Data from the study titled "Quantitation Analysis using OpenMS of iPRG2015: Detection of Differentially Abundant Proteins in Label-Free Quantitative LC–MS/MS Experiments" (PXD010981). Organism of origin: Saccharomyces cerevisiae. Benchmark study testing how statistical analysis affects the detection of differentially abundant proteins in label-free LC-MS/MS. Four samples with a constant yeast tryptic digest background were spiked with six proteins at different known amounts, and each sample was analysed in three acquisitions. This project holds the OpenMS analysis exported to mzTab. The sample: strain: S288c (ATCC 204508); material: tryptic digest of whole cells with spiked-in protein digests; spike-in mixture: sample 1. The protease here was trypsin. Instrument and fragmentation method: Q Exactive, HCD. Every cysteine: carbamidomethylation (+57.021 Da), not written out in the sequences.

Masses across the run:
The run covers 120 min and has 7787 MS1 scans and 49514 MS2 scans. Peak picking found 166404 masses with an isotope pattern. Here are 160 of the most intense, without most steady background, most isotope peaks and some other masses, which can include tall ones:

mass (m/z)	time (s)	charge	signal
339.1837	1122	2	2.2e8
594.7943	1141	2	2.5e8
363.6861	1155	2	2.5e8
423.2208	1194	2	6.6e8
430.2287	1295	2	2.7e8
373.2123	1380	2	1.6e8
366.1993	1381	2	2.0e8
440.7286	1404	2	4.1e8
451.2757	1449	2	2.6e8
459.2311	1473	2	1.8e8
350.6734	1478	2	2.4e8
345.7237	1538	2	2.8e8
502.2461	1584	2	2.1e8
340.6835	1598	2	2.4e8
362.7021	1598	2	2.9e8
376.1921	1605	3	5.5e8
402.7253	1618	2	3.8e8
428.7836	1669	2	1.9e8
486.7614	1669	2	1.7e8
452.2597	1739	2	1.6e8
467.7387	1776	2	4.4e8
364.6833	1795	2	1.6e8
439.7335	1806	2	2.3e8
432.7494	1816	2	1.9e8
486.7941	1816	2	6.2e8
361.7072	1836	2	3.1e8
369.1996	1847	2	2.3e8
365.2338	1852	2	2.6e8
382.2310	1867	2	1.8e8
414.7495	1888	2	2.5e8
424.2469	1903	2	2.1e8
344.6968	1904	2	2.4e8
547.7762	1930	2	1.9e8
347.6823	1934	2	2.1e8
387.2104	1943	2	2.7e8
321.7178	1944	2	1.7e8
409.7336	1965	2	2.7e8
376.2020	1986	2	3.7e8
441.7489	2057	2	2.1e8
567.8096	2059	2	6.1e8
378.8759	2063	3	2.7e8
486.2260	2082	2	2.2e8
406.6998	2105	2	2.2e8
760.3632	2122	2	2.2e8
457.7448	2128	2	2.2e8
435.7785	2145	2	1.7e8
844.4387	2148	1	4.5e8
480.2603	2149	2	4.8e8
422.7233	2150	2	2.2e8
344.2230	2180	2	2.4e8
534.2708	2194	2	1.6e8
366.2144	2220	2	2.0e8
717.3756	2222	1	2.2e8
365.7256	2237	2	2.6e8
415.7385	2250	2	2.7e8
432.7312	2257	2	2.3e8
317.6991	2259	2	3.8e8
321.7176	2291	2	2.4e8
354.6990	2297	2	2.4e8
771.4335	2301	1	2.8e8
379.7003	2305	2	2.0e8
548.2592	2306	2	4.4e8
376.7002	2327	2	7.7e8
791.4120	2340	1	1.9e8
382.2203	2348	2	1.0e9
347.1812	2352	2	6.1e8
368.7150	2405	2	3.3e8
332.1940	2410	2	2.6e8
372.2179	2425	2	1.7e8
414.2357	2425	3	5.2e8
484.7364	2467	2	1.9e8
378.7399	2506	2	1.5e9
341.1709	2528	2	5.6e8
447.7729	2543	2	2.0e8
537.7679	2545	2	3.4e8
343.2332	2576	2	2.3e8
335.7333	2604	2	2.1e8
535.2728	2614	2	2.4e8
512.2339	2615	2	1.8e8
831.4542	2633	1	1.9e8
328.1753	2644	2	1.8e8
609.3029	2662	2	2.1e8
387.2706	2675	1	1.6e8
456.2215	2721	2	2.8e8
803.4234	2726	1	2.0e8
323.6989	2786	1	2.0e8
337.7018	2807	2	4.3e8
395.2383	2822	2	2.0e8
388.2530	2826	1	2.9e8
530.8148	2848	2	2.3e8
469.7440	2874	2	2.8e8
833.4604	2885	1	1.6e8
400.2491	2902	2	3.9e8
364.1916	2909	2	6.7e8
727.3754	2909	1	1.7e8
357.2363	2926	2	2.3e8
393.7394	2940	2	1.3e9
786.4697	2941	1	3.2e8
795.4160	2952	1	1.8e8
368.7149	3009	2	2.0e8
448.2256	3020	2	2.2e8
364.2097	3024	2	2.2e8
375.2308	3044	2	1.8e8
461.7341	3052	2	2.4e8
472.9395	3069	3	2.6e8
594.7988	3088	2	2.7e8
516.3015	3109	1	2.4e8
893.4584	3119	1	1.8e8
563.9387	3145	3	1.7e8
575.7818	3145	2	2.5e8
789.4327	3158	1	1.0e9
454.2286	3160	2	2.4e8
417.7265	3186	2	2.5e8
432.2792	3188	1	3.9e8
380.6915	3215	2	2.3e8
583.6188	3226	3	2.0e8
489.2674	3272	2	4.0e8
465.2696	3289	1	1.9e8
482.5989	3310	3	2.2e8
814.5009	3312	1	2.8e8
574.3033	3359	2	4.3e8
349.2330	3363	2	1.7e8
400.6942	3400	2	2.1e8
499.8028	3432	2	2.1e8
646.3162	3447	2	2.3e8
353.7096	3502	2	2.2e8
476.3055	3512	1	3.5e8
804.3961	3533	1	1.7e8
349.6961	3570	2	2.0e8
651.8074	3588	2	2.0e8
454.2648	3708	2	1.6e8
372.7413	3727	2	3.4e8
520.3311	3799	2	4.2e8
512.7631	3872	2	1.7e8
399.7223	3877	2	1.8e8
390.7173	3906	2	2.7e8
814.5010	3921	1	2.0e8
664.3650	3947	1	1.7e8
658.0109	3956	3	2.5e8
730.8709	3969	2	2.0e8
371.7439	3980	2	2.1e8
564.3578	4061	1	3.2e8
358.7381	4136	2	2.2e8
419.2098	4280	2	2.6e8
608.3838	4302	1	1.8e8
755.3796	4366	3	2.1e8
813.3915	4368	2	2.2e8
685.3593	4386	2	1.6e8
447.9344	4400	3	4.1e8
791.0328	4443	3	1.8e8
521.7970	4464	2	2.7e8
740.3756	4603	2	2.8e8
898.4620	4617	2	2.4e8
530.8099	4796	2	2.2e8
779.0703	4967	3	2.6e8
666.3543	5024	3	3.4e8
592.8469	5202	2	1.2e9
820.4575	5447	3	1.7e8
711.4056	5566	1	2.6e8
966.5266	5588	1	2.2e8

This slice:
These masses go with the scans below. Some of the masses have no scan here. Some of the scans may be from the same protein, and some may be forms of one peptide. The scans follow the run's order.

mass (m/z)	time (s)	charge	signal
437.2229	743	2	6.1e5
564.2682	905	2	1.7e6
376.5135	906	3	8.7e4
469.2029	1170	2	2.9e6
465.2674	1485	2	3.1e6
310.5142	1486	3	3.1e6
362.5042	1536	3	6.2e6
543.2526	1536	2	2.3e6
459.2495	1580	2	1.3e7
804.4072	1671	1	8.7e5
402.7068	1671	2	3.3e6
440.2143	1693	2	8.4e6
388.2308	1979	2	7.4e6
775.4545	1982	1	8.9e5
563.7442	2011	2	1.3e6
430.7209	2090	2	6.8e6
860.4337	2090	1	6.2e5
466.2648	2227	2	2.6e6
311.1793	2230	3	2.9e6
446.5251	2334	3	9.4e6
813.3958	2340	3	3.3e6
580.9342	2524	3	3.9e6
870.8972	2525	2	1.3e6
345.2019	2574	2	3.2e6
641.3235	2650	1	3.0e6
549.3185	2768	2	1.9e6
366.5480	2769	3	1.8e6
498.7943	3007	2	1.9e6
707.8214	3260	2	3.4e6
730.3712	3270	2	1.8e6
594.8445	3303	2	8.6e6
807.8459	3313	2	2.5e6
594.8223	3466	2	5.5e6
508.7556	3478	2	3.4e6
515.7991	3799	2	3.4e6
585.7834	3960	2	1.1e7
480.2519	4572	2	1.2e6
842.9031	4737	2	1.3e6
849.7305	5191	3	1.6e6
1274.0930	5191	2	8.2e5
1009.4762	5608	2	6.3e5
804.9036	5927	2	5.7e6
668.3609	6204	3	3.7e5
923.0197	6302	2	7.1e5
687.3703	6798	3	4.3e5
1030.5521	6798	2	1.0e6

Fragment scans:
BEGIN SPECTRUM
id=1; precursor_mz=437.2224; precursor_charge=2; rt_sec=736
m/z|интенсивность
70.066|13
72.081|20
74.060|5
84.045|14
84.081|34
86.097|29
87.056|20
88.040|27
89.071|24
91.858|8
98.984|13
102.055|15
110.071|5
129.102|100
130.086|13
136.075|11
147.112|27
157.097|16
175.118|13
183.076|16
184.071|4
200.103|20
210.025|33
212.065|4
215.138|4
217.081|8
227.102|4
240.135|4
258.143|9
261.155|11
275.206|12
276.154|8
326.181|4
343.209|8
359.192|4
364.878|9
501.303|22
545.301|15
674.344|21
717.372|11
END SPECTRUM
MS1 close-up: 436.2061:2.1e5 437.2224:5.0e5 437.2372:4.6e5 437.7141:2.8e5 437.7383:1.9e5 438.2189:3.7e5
Rank 1: AQETTPAR - 98%
Marked peaks:
* 674.344 = y(6)
* 200.103 = b(2)
* 183.076 = b(2)-17
* 545.301 = y(5)
* 102.055 = imm E
* 84.045 = imm E-18
* 70.066 = imm P
* 175.118 = y(1)
* 343.209 = y(3)
* 74.060 = imm T
* 326.181 = y(3)-17

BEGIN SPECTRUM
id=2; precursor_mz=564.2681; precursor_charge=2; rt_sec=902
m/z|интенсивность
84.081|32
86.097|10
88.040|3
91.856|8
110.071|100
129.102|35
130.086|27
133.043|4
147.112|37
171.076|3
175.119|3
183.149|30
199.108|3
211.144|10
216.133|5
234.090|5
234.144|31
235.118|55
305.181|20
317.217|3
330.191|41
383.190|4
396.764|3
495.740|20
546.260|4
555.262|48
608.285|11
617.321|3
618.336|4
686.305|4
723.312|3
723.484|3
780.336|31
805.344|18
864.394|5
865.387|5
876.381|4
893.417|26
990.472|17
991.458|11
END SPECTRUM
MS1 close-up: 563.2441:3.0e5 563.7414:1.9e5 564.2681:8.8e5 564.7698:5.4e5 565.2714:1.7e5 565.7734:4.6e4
Rank 1: HPLGDTSDASK - 99%
Marked peaks:
* 110.071 = imm H
* 235.118 = b(2)
* 555.262 = parent-18^2
* 330.191 = b(3)-18
* 147.112 = y(1)
* 129.102 = y(1)-18
* 84.081 = imm K-17
* 780.336 = y(8)
* 234.144 = y(2)
* 183.149 = int(PL-28)
* 130.086 = y(1)-17
* 893.417 = y(9)
* 495.740 = y(10)^2
* 305.181 = y(3)
* 805.344 = b(8)-18
* 990.472 = y(10)
* 608.285 = y(6)
* 86.097 = imm L/I
* 211.144 = int(PL)
* 216.133 = y(2)-18
* 383.190 = int(PLGD)
* 876.381 = b(9)-18
* 88.040 = imm D
* 723.312 = y(7)

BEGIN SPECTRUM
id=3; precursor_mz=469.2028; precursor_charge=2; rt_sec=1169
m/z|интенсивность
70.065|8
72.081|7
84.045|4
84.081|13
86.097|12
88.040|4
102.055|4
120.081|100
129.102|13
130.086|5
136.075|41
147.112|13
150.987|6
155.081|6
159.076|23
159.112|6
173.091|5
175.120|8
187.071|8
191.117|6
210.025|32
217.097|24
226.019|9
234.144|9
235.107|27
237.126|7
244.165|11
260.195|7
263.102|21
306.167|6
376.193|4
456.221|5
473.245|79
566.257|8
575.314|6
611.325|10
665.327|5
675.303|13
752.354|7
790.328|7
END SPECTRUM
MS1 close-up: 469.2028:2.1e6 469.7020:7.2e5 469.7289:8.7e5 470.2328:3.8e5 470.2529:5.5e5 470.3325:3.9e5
Rank 1: FDSDPSNR - 99%
Marked peaks:
* 120.081 = imm F
* 473.245 = y(4)
* 235.107 = a(2)
* 263.102 = b(2)
* 675.303 = y(6)
* 70.065 = imm P
* 175.120 = y(1)
* 237.126 = y(4)^2
* 790.328 = y(7)
* 456.221 = y(4)-17
* 88.040 = imm D
* 376.193 = y(3)

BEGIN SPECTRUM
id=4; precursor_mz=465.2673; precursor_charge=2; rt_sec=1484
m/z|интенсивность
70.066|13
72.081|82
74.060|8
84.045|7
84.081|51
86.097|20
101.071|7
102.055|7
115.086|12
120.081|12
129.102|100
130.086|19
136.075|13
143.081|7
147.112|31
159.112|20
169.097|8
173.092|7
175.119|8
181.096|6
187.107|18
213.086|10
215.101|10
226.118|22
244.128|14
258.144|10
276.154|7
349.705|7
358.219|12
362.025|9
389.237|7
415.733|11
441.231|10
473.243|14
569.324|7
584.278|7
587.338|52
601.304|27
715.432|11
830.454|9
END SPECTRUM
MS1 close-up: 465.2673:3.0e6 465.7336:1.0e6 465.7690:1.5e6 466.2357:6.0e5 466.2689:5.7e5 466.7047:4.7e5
Rank 1: VDKPTLEK - 99%
Marked peaks:
* 129.102 = y(1)-18
* 72.081 = imm V
* 587.338 = y(5)
* 84.081 = imm K-17
* 147.112 = y(1)
* 86.097 = imm L/I
* 130.086 = y(1)-17
* 187.107 = a(2)
* 244.128 = int(DK)
* 70.066 = imm P
* 358.219 = y(6)^2
* 715.432 = y(6)
* 415.733 = y(7)^2
* 441.231 = int(PTLE)
* 215.101 = b(2)
* 258.144 = y(2)-18
* 830.454 = y(7)
* 74.060 = imm T
* 569.324 = y(5)-18
* 349.705 = y(6)-17^2
* 84.045 = imm E-18
* 276.154 = y(2)
* 389.237 = y(3)
* 102.055 = imm E

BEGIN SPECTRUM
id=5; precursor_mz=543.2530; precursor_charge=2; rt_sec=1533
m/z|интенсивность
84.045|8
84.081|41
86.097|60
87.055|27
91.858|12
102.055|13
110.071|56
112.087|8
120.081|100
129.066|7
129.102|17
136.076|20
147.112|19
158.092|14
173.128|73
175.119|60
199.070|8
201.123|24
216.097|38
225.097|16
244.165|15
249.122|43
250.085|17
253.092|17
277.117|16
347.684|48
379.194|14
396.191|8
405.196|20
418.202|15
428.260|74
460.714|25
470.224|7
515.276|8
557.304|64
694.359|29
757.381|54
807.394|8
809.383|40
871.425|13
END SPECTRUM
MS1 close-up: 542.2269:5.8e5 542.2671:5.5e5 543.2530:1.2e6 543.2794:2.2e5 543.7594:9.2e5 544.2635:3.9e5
Rank 1: FEDHEGPVR - 99%
Marked peaks:
* 120.081 = imm F
* 428.260 = y(4)
* 557.304 = y(5)
* 175.119 = y(1)
* 110.071 = imm H
* 347.684 = y(6)^2
* 249.122 = a(2)
* 809.383 = y(7)
* 694.359 = y(6)
* 460.714 = y(8)-18^2
* 405.196 = y(7)^2
* 253.092 = int(DH)
* 225.097 = int(DH-28)
* 277.117 = b(2)
* 158.092 = y(1)-17
* 102.055 = imm E
* 396.191 = y(7)-18^2
* 112.087 = imm R-17
* 84.045 = imm E-18

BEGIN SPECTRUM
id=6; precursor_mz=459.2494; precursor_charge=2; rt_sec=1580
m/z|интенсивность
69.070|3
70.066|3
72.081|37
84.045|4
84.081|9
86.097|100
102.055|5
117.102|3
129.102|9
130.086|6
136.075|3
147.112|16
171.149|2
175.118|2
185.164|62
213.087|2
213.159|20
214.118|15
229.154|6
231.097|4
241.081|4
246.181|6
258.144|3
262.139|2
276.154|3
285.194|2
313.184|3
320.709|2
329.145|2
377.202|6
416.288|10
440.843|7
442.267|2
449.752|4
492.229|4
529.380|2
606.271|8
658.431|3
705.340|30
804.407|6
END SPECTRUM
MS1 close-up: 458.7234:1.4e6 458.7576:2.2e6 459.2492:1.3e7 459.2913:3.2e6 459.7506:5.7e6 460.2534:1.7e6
Rank 1: IVVNDTEK - 99%
Marked peaks:
* 86.097 = imm L/I
* 185.164 = a(2)
* 72.081 = imm V
* 705.340 = y(6)
* 213.159 = b(2)
* 147.112 = y(1)
* 214.118 = int(VN)
* 129.102 = y(1)-18
* 84.081 = imm K-17
* 606.271 = y(5)
* 130.086 = y(1)-17
* 804.407 = y(7)
* 377.202 = y(3)
* 102.055 = imm E
* 492.229 = y(4)
* 231.097 = int(TE)
* 84.045 = imm E-18
* 276.154 = y(2)
* 258.144 = y(2)-18
* 313.184 = int(VVN)
* 329.145 = int(VND)
* 213.087 = int(TE-18)

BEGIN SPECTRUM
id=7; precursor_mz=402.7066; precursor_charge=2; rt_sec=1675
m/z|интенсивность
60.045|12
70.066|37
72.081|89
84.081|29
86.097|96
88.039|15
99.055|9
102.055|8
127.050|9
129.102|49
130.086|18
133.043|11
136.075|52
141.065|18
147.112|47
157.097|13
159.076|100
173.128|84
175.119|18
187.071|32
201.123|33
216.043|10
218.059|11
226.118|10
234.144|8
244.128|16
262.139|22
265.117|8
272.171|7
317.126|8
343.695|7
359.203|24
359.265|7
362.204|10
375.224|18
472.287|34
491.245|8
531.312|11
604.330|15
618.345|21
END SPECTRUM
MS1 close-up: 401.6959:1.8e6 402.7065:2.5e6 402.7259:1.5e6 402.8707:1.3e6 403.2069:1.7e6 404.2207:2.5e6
Rank 1: DASGVLDK - 99%
Marked peaks:
* 159.076 = a(2)
* 86.097 = imm L/I
* 72.081 = imm V
* 129.102 = y(1)-18
* 147.112 = y(1)
* 187.071 = b(2)
* 84.081 = imm K-17
* 262.139 = y(2)
* 618.345 = y(6)
* 130.086 = y(1)-17
* 375.224 = y(3)
* 244.128 = y(2)-18
* 88.039 = a(1)
* 157.097 = int(GV)
* 60.045 = imm S
* 531.312 = y(5)

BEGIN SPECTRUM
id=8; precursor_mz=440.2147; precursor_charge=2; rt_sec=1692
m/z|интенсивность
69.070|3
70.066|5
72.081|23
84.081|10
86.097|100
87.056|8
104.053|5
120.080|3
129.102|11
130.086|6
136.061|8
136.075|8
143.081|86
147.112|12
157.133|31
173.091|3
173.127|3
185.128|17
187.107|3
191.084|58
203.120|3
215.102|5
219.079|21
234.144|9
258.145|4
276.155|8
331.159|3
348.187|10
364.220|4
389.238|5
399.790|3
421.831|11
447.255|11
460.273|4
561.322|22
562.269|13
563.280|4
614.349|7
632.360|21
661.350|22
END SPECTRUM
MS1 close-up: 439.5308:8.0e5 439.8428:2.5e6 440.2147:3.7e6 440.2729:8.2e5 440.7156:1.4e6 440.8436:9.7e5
Rank 1: SMVDVNSK - 99%
Marked peaks:
* 191.084 = a(2)
* 72.081 = imm V
* 661.350 = y(6)
* 219.079 = b(2)
* 147.112 = y(1)
* 447.255 = y(4)
* 129.102 = y(1)-18
* 84.081 = imm K-17
* 348.187 = y(3)
* 234.144 = y(2)
* 87.056 = imm N
* 130.086 = y(1)-17
* 104.053 = imm M
* 331.159 = y(3)-17

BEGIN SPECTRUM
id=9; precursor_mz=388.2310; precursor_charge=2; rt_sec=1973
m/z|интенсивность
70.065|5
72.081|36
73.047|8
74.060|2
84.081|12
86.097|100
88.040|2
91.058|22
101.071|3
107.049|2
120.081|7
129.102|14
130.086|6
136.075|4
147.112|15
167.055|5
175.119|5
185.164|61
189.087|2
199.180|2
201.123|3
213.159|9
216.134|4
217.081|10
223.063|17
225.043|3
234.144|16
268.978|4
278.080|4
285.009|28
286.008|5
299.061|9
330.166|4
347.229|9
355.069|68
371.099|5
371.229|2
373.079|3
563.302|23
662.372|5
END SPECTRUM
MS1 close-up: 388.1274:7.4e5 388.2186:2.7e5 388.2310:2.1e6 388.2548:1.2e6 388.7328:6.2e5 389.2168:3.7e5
Rank 1: LVSELSK - 95%
Marked peaks:
* 86.097 = imm L/I
* 185.164 = a(2)
* 72.081 = imm V
* 563.302 = y(5)
* 234.144 = y(2)
* 147.112 = y(1)
* 129.102 = y(1)-18
* 84.081 = imm K-17
* 217.081 = int(SE)
* 213.159 = b(2)
* 347.229 = y(3)
* 130.086 = y(1)-17
* 662.372 = y(6)
* 216.134 = y(2)-18
* 330.166 = int(SEL)
* 201.123 = int(LS)
* 189.087 = int(SE-28)

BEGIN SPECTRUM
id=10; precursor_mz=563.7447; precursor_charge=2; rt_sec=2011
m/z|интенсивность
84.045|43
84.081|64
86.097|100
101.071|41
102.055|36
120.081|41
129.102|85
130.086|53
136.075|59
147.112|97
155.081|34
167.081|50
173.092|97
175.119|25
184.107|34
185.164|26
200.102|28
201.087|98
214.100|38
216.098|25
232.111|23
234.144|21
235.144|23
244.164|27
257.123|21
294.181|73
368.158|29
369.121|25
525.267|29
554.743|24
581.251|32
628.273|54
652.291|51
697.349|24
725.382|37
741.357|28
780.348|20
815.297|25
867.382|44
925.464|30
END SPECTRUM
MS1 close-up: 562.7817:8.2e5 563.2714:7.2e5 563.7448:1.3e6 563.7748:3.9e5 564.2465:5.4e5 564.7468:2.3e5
Rank 1: QMSGAAGDDFK - 99%
Marked peaks:
* 147.112 = y(1)
* 129.102 = y(1)-18
* 294.181 = y(2)
* 84.081 = imm K-17
* 130.086 = y(1)-17
* 652.291 = y(6)
* 867.382 = y(9)
* 84.045 = imm Q-17
* 101.071 = a(1)
* 120.081 = imm F
* 581.251 = y(5)
* 200.102 = int(GAA)
* 216.098 = int(SGA)
* 815.297 = b(9)-18
* 554.743 = parent-18^2
* 232.111 = a(2)
* 257.123 = int(GAAG)
* 780.348 = y(8)

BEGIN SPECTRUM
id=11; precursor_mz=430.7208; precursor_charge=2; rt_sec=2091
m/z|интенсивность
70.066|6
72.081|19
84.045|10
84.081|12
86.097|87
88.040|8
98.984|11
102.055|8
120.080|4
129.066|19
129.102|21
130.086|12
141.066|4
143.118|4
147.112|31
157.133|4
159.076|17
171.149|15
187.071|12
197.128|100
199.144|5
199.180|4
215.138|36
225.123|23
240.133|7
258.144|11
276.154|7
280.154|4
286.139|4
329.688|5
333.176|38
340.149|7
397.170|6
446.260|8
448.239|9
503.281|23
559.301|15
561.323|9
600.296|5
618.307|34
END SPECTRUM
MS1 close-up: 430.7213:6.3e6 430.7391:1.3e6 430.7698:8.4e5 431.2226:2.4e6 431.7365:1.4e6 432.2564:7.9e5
Rank 1: EIDGLGEK - 99%
Marked peaks:
* 86.097 = imm L/I
* 333.176 = y(3)
* 215.138 = a(2)
* 618.307 = y(6)
* 147.112 = y(1)
* 503.281 = y(5)
* 225.123 = b(2)-18
* 129.102 = y(1)-18
* 159.076 = int(GE-28)
* 130.086 = y(1)-17
* 187.071 = int(GE)
* 84.081 = imm K-17
* 258.144 = y(2)-18
* 84.045 = imm E-18
* 88.040 = imm D
* 102.055 = a(1)
* 446.260 = y(4)
* 276.154 = y(2)
* 340.149 = b(3)-18
* 397.170 = b(4)-18
* 600.296 = y(6)-18
* 286.139 = int(IDG)

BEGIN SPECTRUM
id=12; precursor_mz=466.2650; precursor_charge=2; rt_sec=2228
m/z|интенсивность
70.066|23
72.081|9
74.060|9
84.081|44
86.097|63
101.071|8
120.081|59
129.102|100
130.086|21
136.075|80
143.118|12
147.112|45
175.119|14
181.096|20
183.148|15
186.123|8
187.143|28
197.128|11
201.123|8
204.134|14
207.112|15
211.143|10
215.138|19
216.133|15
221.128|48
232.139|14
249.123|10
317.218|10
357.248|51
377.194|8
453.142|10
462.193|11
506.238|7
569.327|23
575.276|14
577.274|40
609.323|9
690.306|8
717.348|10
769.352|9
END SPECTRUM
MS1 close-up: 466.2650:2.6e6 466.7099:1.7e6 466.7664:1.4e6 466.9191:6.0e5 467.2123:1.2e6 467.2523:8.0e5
Rank 1: FSKPDPLK - 90%
Marked peaks:
* 129.102 = y(1)-18
* 86.097 = imm L/I
* 120.081 = imm F
* 357.248 = y(3)
* 147.112 = y(1)
* 84.081 = imm K-17
* 569.327 = y(5)
* 70.066 = imm P
* 130.086 = y(1)-17
* 207.112 = a(2)
* 575.276 = b(5)

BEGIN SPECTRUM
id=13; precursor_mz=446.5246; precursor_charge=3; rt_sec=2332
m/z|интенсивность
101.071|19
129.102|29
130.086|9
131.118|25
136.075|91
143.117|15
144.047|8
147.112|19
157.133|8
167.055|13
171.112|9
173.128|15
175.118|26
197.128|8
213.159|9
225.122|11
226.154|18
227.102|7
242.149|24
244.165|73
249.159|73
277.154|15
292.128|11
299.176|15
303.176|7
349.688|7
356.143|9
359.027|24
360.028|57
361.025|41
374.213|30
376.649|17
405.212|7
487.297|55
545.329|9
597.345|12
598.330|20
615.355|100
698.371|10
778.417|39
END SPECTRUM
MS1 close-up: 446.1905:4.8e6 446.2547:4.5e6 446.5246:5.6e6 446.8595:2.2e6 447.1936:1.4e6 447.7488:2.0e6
Rank 1: no reliable match

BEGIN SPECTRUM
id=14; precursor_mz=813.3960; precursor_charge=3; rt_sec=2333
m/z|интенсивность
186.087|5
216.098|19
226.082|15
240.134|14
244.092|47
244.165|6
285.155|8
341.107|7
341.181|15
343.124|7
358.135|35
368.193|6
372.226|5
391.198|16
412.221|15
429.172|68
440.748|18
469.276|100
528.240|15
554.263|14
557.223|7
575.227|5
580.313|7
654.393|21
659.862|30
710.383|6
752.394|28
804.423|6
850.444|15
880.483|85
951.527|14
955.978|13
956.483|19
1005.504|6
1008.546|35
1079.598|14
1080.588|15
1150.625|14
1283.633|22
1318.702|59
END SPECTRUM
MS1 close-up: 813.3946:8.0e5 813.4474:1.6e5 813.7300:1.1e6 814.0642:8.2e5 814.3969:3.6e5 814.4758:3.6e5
Rank 1: NENAVSTDTSTPAAAGAPEGKPPQK - 99%
Marked peaks:
* 469.276 = y(4)
* 880.483 = y(8)
* 429.172 = b(4)
* 1318.702 = y(14)
* 244.092 = b(2)
* 358.135 = b(3)
* 1008.546 = y(10)
* 659.862 = y(14)^2
* 654.393 = y(6)
* 956.483 = y(20)^2 isotope
* 216.098 = a(2)
* 440.748 = y(8)^2
* 341.181 = int(TPAA)
* 226.082 = b(2)-18
* 528.240 = b(5)
* 412.221 = int(PEGK)
* 1079.598 = y(11)
* 1150.625 = y(12)
* 240.134 = int(PAA)
* 951.527 = y(9)
* 955.978 = y(20)^2
* 285.155 = int(NAV)
* 341.107 = b(3)-17
* 804.423 = y(17)^2
* 1005.504 = y(21)^2
* 368.193 = int(PAAAG)
* 710.383 = y(15)^2
* 186.087 = int(NA)
* 372.226 = y(3)

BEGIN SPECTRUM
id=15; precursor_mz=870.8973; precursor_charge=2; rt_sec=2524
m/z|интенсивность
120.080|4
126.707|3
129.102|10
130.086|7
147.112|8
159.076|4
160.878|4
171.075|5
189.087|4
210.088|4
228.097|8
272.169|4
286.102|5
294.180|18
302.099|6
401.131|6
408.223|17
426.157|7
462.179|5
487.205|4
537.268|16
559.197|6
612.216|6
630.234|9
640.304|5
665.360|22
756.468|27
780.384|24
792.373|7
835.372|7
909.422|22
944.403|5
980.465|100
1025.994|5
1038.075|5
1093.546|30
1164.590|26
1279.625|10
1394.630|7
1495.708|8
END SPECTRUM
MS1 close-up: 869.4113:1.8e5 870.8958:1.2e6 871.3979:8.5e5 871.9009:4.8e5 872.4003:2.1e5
Rank 1: GTSTDDAIAEDKENFK - 99%
Marked peaks:
* 980.465 = y(8)
* 1093.546 = y(9)
* 1164.590 = y(10)
* 780.384 = y(6)
* 909.422 = y(7)
* 665.360 = y(5)
* 294.180 = y(2)
* 408.223 = y(3)
* 537.268 = y(4)
* 129.102 = y(1)-18
* 1279.625 = y(11)
* 630.234 = b(7)-18
* 1495.708 = y(13)
* 228.097 = b(3)-18
* 147.112 = y(1)
* 1394.630 = y(12)
* 130.086 = y(1)-17
* 559.197 = b(6)-18
* 302.099 = int(DDA)
* 171.075 = int(TS-18)
* 462.179 = b(5)
* 640.304 = y(11)^2
* 189.087 = int(TS)
* 120.080 = imm F
* 159.076 = b(2)

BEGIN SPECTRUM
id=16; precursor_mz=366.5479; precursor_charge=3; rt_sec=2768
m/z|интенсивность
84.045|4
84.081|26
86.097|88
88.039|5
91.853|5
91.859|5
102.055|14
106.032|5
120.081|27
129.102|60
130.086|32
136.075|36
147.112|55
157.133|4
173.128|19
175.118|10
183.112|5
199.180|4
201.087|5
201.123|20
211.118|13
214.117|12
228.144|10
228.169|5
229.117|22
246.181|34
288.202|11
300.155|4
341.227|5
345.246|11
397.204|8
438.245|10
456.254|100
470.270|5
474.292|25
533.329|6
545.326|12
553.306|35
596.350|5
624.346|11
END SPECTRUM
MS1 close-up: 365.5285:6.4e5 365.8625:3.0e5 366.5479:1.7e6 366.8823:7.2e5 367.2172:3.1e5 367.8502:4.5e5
Rank 1: ARLDPAEVVK - 99%
Marked peaks:
* 456.254 = b(4)
* 86.097 = imm L/I
* 129.102 = y(1)-18
* 147.112 = y(1)
* 553.306 = b(5)
* 246.181 = y(2)
* 130.086 = y(1)-17
* 84.081 = imm K-17
* 474.292 = y(4)
* 229.117 = int(LD)
* 201.123 = int(LD-28)
* 173.128 = y(3)^2
* 102.055 = imm E
* 211.118 = b(2)-17
* 545.326 = y(5)
* 624.346 = b(6)
* 345.246 = y(3)
* 228.144 = b(2)
* 438.245 = b(4)-18
* 397.204 = int(LDPA)
* 341.227 = b(3)
* 201.087 = int(AE)
* 228.169 = y(2)-18
* 88.039 = imm D
* 596.350 = a(6)
* 300.155 = int(AEV)
* 84.045 = imm E-18

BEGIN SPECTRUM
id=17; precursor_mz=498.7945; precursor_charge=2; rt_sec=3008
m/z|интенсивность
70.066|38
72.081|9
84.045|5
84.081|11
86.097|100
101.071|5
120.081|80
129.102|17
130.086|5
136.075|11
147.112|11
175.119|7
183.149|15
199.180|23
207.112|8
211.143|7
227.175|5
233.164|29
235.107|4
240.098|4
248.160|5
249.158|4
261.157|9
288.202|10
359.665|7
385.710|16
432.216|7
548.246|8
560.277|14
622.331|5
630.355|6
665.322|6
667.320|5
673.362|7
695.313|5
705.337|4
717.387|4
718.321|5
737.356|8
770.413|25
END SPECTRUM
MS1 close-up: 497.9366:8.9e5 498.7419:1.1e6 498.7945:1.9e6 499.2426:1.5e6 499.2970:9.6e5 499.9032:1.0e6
Rank 1: IIPLQAGER - 99%
Marked peaks:
* 86.097 = imm L/I
* 70.066 = imm P
* 770.413 = y(7)
* 199.180 = a(2)
* 385.710 = y(7)^2
* 183.149 = int(IP-28)
* 560.277 = y(5)
* 673.362 = y(6)
* 175.119 = y(1)
* 432.216 = y(4)
* 211.143 = int(IP)
* 227.175 = b(2)
* 84.045 = imm E-18
* 101.071 = imm Q

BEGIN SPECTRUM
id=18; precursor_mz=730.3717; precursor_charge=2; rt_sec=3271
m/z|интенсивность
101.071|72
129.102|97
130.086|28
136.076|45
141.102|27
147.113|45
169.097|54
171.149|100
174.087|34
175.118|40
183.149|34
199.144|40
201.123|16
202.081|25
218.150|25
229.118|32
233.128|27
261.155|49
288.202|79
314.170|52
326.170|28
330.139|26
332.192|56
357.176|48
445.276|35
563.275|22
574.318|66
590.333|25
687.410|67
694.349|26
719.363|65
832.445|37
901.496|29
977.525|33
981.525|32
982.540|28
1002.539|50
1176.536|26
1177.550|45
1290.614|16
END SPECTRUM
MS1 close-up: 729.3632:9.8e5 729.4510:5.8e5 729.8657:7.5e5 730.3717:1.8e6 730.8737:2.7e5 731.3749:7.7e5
Rank 1: NSQQTDVIELANK - 99%
Marked peaks:
* 129.102 = y(1)-18
* 101.071 = imm Q
* 574.318 = y(5)
* 332.192 = y(3)
* 314.170 = int(ELA)
* 1002.539 = y(9)
* 261.155 = y(2)
* 147.113 = y(1)
* 445.276 = y(4)
* 174.087 = a(2)
* 901.496 = y(8)
* 130.086 = y(1)-17
* 330.139 = b(3)
* 202.081 = b(2)

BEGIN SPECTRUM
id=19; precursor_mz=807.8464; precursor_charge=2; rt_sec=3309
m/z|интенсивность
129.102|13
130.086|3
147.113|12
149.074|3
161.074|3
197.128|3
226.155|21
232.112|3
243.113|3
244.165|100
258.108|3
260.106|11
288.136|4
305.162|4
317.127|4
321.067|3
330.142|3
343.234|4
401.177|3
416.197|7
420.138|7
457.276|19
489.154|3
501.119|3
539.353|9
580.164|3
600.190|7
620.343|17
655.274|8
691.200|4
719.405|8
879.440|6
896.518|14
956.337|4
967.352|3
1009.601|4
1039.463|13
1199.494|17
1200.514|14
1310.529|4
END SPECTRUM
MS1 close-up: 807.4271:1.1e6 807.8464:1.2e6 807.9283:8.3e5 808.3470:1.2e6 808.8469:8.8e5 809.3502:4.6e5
Rank 1: VGMQCCCVYGGVPK - 99%
Marked peaks:
* 244.165 = y(2)
* 226.155 = y(2)-18
* 457.276 = y(5)
* 1199.494 = y(10)
* 620.343 = y(6)
* 1039.463 = y(9)
* 129.102 = a(2)
* 147.113 = y(1)
* 260.106 = int(MQ)
* 719.405 = y(7)
* 420.138 = int(MQC)
* 416.197 = b(4)
* 879.440 = y(8)
* 288.136 = b(3)
* 317.127 = int(GMQ)
* 343.234 = y(3)
* 1310.529 = y(11)-17
* 321.067 = int(CC)
* 130.086 = y(1)-17
* 580.164 = int(MQCC)
* 232.112 = int(MQ-28)
* 197.128 = int(VP)

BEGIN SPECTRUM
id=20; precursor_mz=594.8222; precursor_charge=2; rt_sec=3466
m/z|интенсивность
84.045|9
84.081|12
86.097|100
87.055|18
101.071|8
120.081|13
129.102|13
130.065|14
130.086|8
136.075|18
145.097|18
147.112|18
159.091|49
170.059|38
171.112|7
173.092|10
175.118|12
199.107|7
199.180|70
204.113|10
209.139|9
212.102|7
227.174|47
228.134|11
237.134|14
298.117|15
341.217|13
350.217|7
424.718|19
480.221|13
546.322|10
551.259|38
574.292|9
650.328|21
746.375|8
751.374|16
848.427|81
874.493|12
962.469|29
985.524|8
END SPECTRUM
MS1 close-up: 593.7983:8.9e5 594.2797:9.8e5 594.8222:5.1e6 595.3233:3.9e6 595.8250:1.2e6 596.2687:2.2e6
Rank 1: LLNPTVASSMR - 99%
Marked peaks:
* 86.097 = imm L/I
* 848.427 = y(8)
* 199.180 = a(2)
* 227.174 = b(2)
* 551.259 = y(5)
* 962.469 = y(9)
* 650.328 = y(6)
* 424.718 = y(8)^2
* 87.055 = imm N
* 751.374 = y(7)
* 480.221 = y(4)
* 341.217 = b(3)
* 175.118 = y(1)
* 228.134 = int(LN)
* 212.102 = int(NP)
* 199.107 = int(PT)
* 171.112 = int(VA)

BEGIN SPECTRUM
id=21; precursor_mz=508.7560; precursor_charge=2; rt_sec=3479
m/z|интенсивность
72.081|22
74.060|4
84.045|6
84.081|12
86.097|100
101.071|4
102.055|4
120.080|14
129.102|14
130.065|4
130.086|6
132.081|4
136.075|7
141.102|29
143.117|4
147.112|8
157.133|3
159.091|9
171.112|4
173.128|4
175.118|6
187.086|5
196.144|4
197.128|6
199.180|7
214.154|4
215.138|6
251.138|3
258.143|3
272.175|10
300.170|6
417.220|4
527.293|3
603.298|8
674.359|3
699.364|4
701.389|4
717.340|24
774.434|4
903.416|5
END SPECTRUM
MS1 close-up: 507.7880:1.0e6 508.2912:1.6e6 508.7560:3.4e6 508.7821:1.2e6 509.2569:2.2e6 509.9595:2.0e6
Rank 1: IWNWQNR - 99%
Marked peaks:
* 86.097 = imm L/I
* 717.340 = y(5)
* 272.175 = a(2)
* 159.091 = imm W
* 603.298 = y(4)
* 175.118 = y(1)
* 84.045 = imm Q-17
* 300.170 = b(2)
* 903.416 = y(6)
* 101.071 = imm Q
* 417.220 = y(3)

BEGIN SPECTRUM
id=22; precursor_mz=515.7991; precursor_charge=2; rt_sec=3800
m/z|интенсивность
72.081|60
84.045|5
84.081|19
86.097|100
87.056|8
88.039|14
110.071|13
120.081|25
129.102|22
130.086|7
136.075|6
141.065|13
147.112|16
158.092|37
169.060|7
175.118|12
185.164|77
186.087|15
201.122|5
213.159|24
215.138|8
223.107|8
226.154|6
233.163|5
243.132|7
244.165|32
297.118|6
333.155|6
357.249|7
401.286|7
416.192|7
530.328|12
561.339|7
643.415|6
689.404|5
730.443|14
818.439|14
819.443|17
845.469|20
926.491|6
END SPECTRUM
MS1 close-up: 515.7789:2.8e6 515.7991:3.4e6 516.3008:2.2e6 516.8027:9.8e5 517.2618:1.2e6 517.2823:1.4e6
Rank 1: VLEQGFLPK - 99%
Marked peaks:
* 86.097 = imm L/I
* 185.164 = a(2)
* 72.081 = imm V
* 158.092 = int(QG-28)
* 244.165 = y(2)
* 120.081 = imm F
* 213.159 = b(2)
* 129.102 = y(1)-18
* 84.081 = imm K-17
* 147.112 = y(1)
* 186.087 = int(QG)
* 818.439 = y(7)
* 215.138 = int(LE-28)
* 357.249 = y(3)
* 243.132 = int(LE)
* 130.086 = y(1)-17
* 561.339 = y(5)
* 333.155 = int(QGF)
* 226.154 = y(2)-18
* 689.404 = y(6)
* 84.045 = imm E-18

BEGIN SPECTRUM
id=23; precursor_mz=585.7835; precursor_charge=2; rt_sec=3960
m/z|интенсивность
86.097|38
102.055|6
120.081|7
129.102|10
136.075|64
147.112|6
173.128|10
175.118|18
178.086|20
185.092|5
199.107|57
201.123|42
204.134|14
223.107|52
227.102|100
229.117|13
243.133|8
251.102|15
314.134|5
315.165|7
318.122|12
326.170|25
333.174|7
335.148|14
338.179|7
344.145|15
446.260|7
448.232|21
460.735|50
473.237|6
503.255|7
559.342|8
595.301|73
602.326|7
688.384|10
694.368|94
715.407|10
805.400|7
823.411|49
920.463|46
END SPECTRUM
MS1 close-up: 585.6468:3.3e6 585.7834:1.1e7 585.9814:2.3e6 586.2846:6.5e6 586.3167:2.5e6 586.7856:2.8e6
Rank 1: YSPEVFICR - 99%
Marked peaks:
* 227.102 = int(PE)
* 694.368 = y(5)
* 595.301 = y(4)
* 136.075 = imm Y
* 199.107 = int(PE-28)
* 223.107 = a(2)
* 460.735 = y(7)^2
* 823.411 = y(6)
* 920.463 = y(7)
* 201.123 = int(EV-28)
* 86.097 = imm L/I
* 326.170 = int(PEV)
* 448.232 = y(3)
* 175.118 = y(1)
* 251.102 = b(2)
* 335.148 = y(2)
* 229.117 = int(EV)
* 318.122 = y(2)-17
* 805.400 = y(6)-18
* 120.081 = imm F
* 102.055 = imm E
* 473.237 = int(PEVF)
* 314.134 = int(SPE)
* 185.092 = int(SP)

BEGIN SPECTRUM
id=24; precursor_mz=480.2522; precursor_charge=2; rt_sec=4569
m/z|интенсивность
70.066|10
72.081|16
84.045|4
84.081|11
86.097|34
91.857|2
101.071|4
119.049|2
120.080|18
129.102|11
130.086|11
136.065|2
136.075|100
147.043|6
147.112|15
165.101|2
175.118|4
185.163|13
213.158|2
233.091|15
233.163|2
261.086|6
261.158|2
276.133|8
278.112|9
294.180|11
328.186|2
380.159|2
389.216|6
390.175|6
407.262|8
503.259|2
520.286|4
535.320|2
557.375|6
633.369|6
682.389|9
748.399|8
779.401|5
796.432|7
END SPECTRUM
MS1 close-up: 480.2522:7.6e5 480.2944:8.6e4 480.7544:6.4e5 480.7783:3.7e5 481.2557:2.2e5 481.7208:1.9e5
Rank 1: YNFQLFK - 99%
Marked peaks:
* 136.075 = imm Y
* 86.097 = imm L/I
* 120.080 = imm F
* 147.112 = y(1)
* 129.102 = y(1)-18
* 84.081 = imm K-17
* 294.180 = y(2)
* 130.086 = y(1)-17
* 278.112 = b(2)
* 682.389 = y(5)
* 407.262 = y(3)
* 276.133 = int(FQ)
* 796.432 = y(6)
* 261.086 = b(2)-17
* 389.216 = int(FQL)
* 390.175 = int(NFQ)
* 779.401 = y(6)-17
* 101.071 = imm Q
* 84.045 = imm Q-17
* 535.320 = y(4)
* 503.259 = int(NFQL)
* 233.163 = int(LF-28)
* 261.158 = int(LF)

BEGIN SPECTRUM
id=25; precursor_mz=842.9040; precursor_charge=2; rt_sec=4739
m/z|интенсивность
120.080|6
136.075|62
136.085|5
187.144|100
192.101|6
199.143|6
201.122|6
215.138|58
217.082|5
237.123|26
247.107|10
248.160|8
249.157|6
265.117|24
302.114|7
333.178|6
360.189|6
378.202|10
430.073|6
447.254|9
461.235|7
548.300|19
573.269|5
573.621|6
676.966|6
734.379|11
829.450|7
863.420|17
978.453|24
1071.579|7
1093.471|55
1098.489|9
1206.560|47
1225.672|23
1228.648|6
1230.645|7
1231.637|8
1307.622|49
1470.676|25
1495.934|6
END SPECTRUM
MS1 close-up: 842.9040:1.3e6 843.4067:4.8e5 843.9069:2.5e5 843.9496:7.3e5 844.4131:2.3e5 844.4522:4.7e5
Rank 1: TLYTLDDEWTNSVK - 99%
Marked peaks:
* 187.144 = a(2)
* 136.075 = imm Y
* 215.138 = b(2)
* 1093.471 = y(9)
* 1307.622 = y(11)
* 1206.560 = y(10)
* 237.123 = int(YT-28)
* 1470.676 = y(12)
* 265.117 = int(YT)
* 978.453 = y(8)
* 548.300 = y(5)
* 863.420 = y(7)
* 734.379 = y(6)
* 378.202 = b(3)
* 247.107 = int(YT-18)
* 447.254 = y(4)
* 461.235 = b(4)-18
* 360.189 = b(3)-18

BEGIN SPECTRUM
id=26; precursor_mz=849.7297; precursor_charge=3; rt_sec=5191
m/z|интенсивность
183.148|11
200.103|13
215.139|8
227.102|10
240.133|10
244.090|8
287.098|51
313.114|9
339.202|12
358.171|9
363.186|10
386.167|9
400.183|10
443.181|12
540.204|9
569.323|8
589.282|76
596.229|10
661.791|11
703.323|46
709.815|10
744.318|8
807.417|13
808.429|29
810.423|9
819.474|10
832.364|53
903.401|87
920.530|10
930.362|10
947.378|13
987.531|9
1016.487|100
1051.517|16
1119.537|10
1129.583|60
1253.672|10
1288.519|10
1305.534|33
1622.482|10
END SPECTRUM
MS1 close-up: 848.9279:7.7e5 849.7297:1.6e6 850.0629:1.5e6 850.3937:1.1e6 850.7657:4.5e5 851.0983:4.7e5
Rank 1: DGNVGNFNETEQILLAENPESEK - 99%
Marked peaks:
* 1016.487 = y(9)
* 903.401 = y(8)
* 589.282 = y(5)
* 1129.583 = y(10)
* 832.364 = y(7)
* 287.098 = b(3)
* 703.323 = y(6)
* 1305.534 = b(12)
* 947.378 = b(9)
* 443.181 = b(5)
* 363.186 = y(3)
* 930.362 = b(9)-17
* 227.102 = int(PE)
* 1288.519 = b(12)-17
* 540.204 = b(6)-17
* 358.171 = a(4)
* 386.167 = b(4)
* 244.090 = int(NE)

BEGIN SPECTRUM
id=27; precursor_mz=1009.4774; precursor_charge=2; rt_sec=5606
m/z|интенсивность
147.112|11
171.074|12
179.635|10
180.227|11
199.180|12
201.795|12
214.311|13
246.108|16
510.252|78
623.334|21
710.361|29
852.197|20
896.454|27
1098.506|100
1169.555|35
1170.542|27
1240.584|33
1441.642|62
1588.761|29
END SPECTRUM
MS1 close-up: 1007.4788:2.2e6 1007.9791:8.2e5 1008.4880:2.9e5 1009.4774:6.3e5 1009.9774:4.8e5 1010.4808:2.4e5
Rank 1: LSTGAFSNAASDWSLSFEK - 99%
Marked peaks:
* 1098.506 = y(9)
* 510.252 = y(4)
* 1441.642 = y(13)
* 1169.555 = y(10)
* 1240.584 = y(11)
* 710.361 = y(6)
* 896.454 = y(7)
* 623.334 = y(5)
* 246.108 = int(STG)
* 147.112 = y(1)

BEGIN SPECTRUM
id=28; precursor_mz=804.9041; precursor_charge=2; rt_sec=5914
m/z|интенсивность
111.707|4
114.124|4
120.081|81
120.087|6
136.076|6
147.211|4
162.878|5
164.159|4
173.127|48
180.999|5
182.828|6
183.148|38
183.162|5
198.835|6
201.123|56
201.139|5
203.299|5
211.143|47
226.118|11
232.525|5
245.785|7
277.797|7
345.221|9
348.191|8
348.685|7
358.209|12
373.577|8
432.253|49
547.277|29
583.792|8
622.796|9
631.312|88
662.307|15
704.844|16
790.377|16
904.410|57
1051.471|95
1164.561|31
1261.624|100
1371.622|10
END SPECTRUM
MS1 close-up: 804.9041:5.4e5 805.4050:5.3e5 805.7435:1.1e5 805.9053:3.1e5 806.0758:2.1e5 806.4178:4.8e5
Rank 1: SLFPLFNQDDSGLR - 99%
Marked peaks:
* 1261.624 = y(11)
* 1051.471 = y(9)
* 631.312 = y(11)^2
* 120.081 = imm F
* 904.410 = y(8)
* 201.123 = b(2)
* 432.253 = y(4)
* 173.127 = a(2)
* 211.143 = int(PL)
* 183.148 = int(PL-28)
* 1164.561 = y(10)
* 547.277 = y(5)
* 704.844 = y(12)^2
* 790.377 = y(7)
* 662.307 = y(6)
* 358.209 = int(LFP)
* 345.221 = y(3)
* 622.796 = y(11)-17^2
* 348.191 = b(3)

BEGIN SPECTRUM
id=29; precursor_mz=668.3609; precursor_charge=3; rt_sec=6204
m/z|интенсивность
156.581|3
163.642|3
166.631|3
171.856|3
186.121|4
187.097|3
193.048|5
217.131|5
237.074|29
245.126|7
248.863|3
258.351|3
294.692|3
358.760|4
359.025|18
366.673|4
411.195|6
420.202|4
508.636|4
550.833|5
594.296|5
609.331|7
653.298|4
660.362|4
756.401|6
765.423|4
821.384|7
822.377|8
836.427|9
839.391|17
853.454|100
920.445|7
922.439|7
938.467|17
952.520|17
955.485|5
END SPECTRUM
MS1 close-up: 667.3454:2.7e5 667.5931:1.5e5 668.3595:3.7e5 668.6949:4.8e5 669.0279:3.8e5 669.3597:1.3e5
Rank 1: QHAGSLSSAVLVPFFLSSR - 90%
Marked peaks:
* 853.454 = y(7)
* 952.520 = y(8)
* 938.467 = b(10)
* 839.391 = b(9)
* 836.427 = y(7)-17
* 822.377 = b(9)-17
* 821.384 = b(9)-18
* 245.126 = y(2)-17
* 609.331 = y(5)
* 920.445 = b(10)-18
* 411.195 = b(9)-18^2
* 756.401 = y(6)
* 594.296 = b(6)
* 420.202 = b(9)^2

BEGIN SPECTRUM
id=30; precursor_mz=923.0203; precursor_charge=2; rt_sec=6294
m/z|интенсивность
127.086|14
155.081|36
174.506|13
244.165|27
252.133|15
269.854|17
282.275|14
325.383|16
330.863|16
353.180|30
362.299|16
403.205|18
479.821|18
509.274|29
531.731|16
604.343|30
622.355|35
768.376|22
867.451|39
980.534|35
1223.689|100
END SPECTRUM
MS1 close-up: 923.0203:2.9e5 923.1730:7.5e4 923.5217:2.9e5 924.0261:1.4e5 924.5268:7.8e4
Rank 1: GPPTGVLPLLDEEAVLPK - 90%
Marked peaks:
* 1223.689 = y(11)
* 155.081 = b(2)
* 622.355 = b(7)
* 353.180 = b(4)
* 604.343 = b(7)-18
* 509.274 = b(6)
* 244.165 = y(2)
* 252.133 = b(3)
* 127.086 = a(2)

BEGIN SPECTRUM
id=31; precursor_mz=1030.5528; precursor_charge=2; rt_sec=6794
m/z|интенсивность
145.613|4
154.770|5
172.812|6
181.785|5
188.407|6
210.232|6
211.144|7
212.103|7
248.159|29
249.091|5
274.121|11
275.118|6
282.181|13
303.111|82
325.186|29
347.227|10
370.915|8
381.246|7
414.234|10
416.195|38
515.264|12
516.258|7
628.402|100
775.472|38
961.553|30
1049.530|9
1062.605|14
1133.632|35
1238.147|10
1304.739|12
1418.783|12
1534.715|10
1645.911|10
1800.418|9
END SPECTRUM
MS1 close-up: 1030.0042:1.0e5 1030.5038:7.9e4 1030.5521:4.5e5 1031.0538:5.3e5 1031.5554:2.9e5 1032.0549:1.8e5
Rank 1: AACLVQNGIATWFPLAVTK - 99%
Marked peaks:
* 628.402 = y(6)
* 303.111 = b(3)
* 775.472 = y(7)
* 416.195 = b(4)
* 1133.632 = y(10)
* 961.553 = y(8)
* 248.159 = y(2)
* 1062.605 = y(9)
* 282.181 = int(PLA)
* 515.264 = b(5)
* 274.121 = int(CL)
* 347.227 = y(3)
* 381.246 = int(PLAV)
* 211.144 = int(PL)
* 275.118 = a(3)

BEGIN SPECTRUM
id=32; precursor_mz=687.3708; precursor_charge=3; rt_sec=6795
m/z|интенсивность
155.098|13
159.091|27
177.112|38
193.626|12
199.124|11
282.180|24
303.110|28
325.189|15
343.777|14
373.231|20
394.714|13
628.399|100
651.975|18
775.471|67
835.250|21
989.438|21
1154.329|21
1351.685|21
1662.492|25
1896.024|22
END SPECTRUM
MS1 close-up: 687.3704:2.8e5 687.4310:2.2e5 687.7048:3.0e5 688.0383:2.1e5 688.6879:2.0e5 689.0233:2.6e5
Same neutral mass as scan 31, at another charge and at about the same time. Recurring here: that scan's b(3), y(6) and y(7).
Rank 1: AACLVQNGIATWFPLAVTK - 60%
Marked peaks:
* 628.399 = y(6)
* 775.471 = y(7)
* 303.110 = b(3)
* 159.091 = imm W
* 282.180 = int(PLA)

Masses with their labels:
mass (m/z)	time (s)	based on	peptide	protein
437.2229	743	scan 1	AQETTPAR	PBP1
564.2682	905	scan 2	HPLGDTSDASK	EMP47
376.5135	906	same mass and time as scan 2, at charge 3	HPLGDTSDASK	EMP47
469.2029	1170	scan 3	FDSDPSNR	GCN1
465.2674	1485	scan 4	VDKPTLEK	GCN1
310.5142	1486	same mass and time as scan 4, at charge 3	VDKPTLEK	GCN1
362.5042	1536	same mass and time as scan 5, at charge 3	FEDHEGPVR	COP1
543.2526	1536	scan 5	FEDHEGPVR	COP1
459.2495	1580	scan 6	IVVNDTEK	YMR027W
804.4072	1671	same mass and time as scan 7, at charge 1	DASGVLDK	EDE1
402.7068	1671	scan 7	DASGVLDK	EDE1
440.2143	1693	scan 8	SMVDVNSK	EDE1
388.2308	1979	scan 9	LVSELSK	GCN1
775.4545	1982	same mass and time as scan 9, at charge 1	LVSELSK	GCN1
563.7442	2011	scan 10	QMSGAAGDDFK	UBX4
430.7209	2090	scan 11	EIDGLGEK	EDE1
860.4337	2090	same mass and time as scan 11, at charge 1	EIDGLGEK	EDE1
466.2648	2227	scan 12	FSKPDPLK	SAC1
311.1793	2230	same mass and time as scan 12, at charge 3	FSKPDPLK	SAC1
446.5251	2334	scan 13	unlabelled	-
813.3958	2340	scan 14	NENAVSTDTSTPAAAGAPEGKPPQK	PBP1
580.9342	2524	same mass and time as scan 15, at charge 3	GTSTDDAIAEDKENFK	EMP47
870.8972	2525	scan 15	GTSTDDAIAEDKENFK	EMP47
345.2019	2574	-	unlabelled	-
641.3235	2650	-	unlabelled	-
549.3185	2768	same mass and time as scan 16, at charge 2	ARLDPAEVVK	GCN1
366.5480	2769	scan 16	ARLDPAEVVK	GCN1
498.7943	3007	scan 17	IIPLQAGER	CTF4
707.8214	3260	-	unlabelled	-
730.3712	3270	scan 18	NSQQTDVIELANK	MYO1
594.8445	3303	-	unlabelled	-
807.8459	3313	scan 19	VGMQCCCVYGGVPK	DBP3
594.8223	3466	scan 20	LLNPTVASSMR	GCN1
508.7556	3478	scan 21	IWNWQNR	COP1
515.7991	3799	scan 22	VLEQGFLPK	MNN1
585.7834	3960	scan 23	YSPEVFICR	GCN1
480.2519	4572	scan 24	YNFQLFK	UBX4
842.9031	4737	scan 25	TLYTLDDEWTNSVK	MNN1
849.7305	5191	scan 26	DGNVGNFNETEQILLAENPESEK	SAC1
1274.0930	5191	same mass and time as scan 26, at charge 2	DGNVGNFNETEQILLAENPESEK	SAC1
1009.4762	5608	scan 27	LSTGAFSNAASDWSLSFEK	EDE1
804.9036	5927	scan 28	SLFPLFNQDDSGLR	GCN1
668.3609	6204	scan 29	QHAGSLSSAVLVPFFLSSR	EDE1
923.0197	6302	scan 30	GPPTGVLPLLDEEAVLPK	MYO1
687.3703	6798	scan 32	AACLVQNGIATWFPLAVTK (uncertain)	GCN1, if the peptide is right
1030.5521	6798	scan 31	AACLVQNGIATWFPLAVTK	GCN1

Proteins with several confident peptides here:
- Scans 1 and 14: 2 peptides of PAB1-binding protein 1 (PBP1, P53297). These scans cover residues 146-153 and 345-369 of its 722 residues.
- Scans 2 and 15: 2 peptides of Protein EMP47 (EMP47, P43555). These scans cover residues 29-39 and 359-374 of its 445 residues.
- Scans 3, 4, 9, 16, 20, 23, 28 and 31: 8 peptides of eIF-2-alpha kinase activator GCN1 (GCN1, P33892). These scans cover residues 659-668, 823-848, 1070-1086, 1107-1120, 1334-1344 and 2173-2180 of its 2672 residues. Scan 32 may belong here too.
- Scans 5 and 21: 2 peptides of Coatomer subunit alpha (COP1, P53622). These scans cover residues 49-57 and 121-127 of its 1201 residues.
- Scans 7, 8, 11, 27 and 29: 5 peptides of EH domain-containing and endocytosis protein 1 (EDE1, P34216). These scans cover residues 182-189, 259-277, 291-309, 744-751 and 766-773 of its 1381 residues.
- Scans 10 and 24: 2 peptides of UBX domain-containing protein 4 (UBX4, P54730). These scans cover residues 8-14 and 121-131 of its 416 residues.
- Scans 12 and 26: 2 peptides of Phosphatidylinositol-3-phosphatase SAC1 (SAC1, P32368). These scans cover residues 224-246 and 614-621 of its 623 residues.
- Scans 18 and 30: 2 peptides of Myosin-1 (MYO1, P08964). These scans cover residues 531-548 and 1837-1849 of its 1928 residues.
- Scans 22 and 25: 2 peptides of Alpha-1,3-mannosyltransferase MNN1 (MNN1, P39106). These scans cover residues 129-142 and 274-282 of its 762 residues.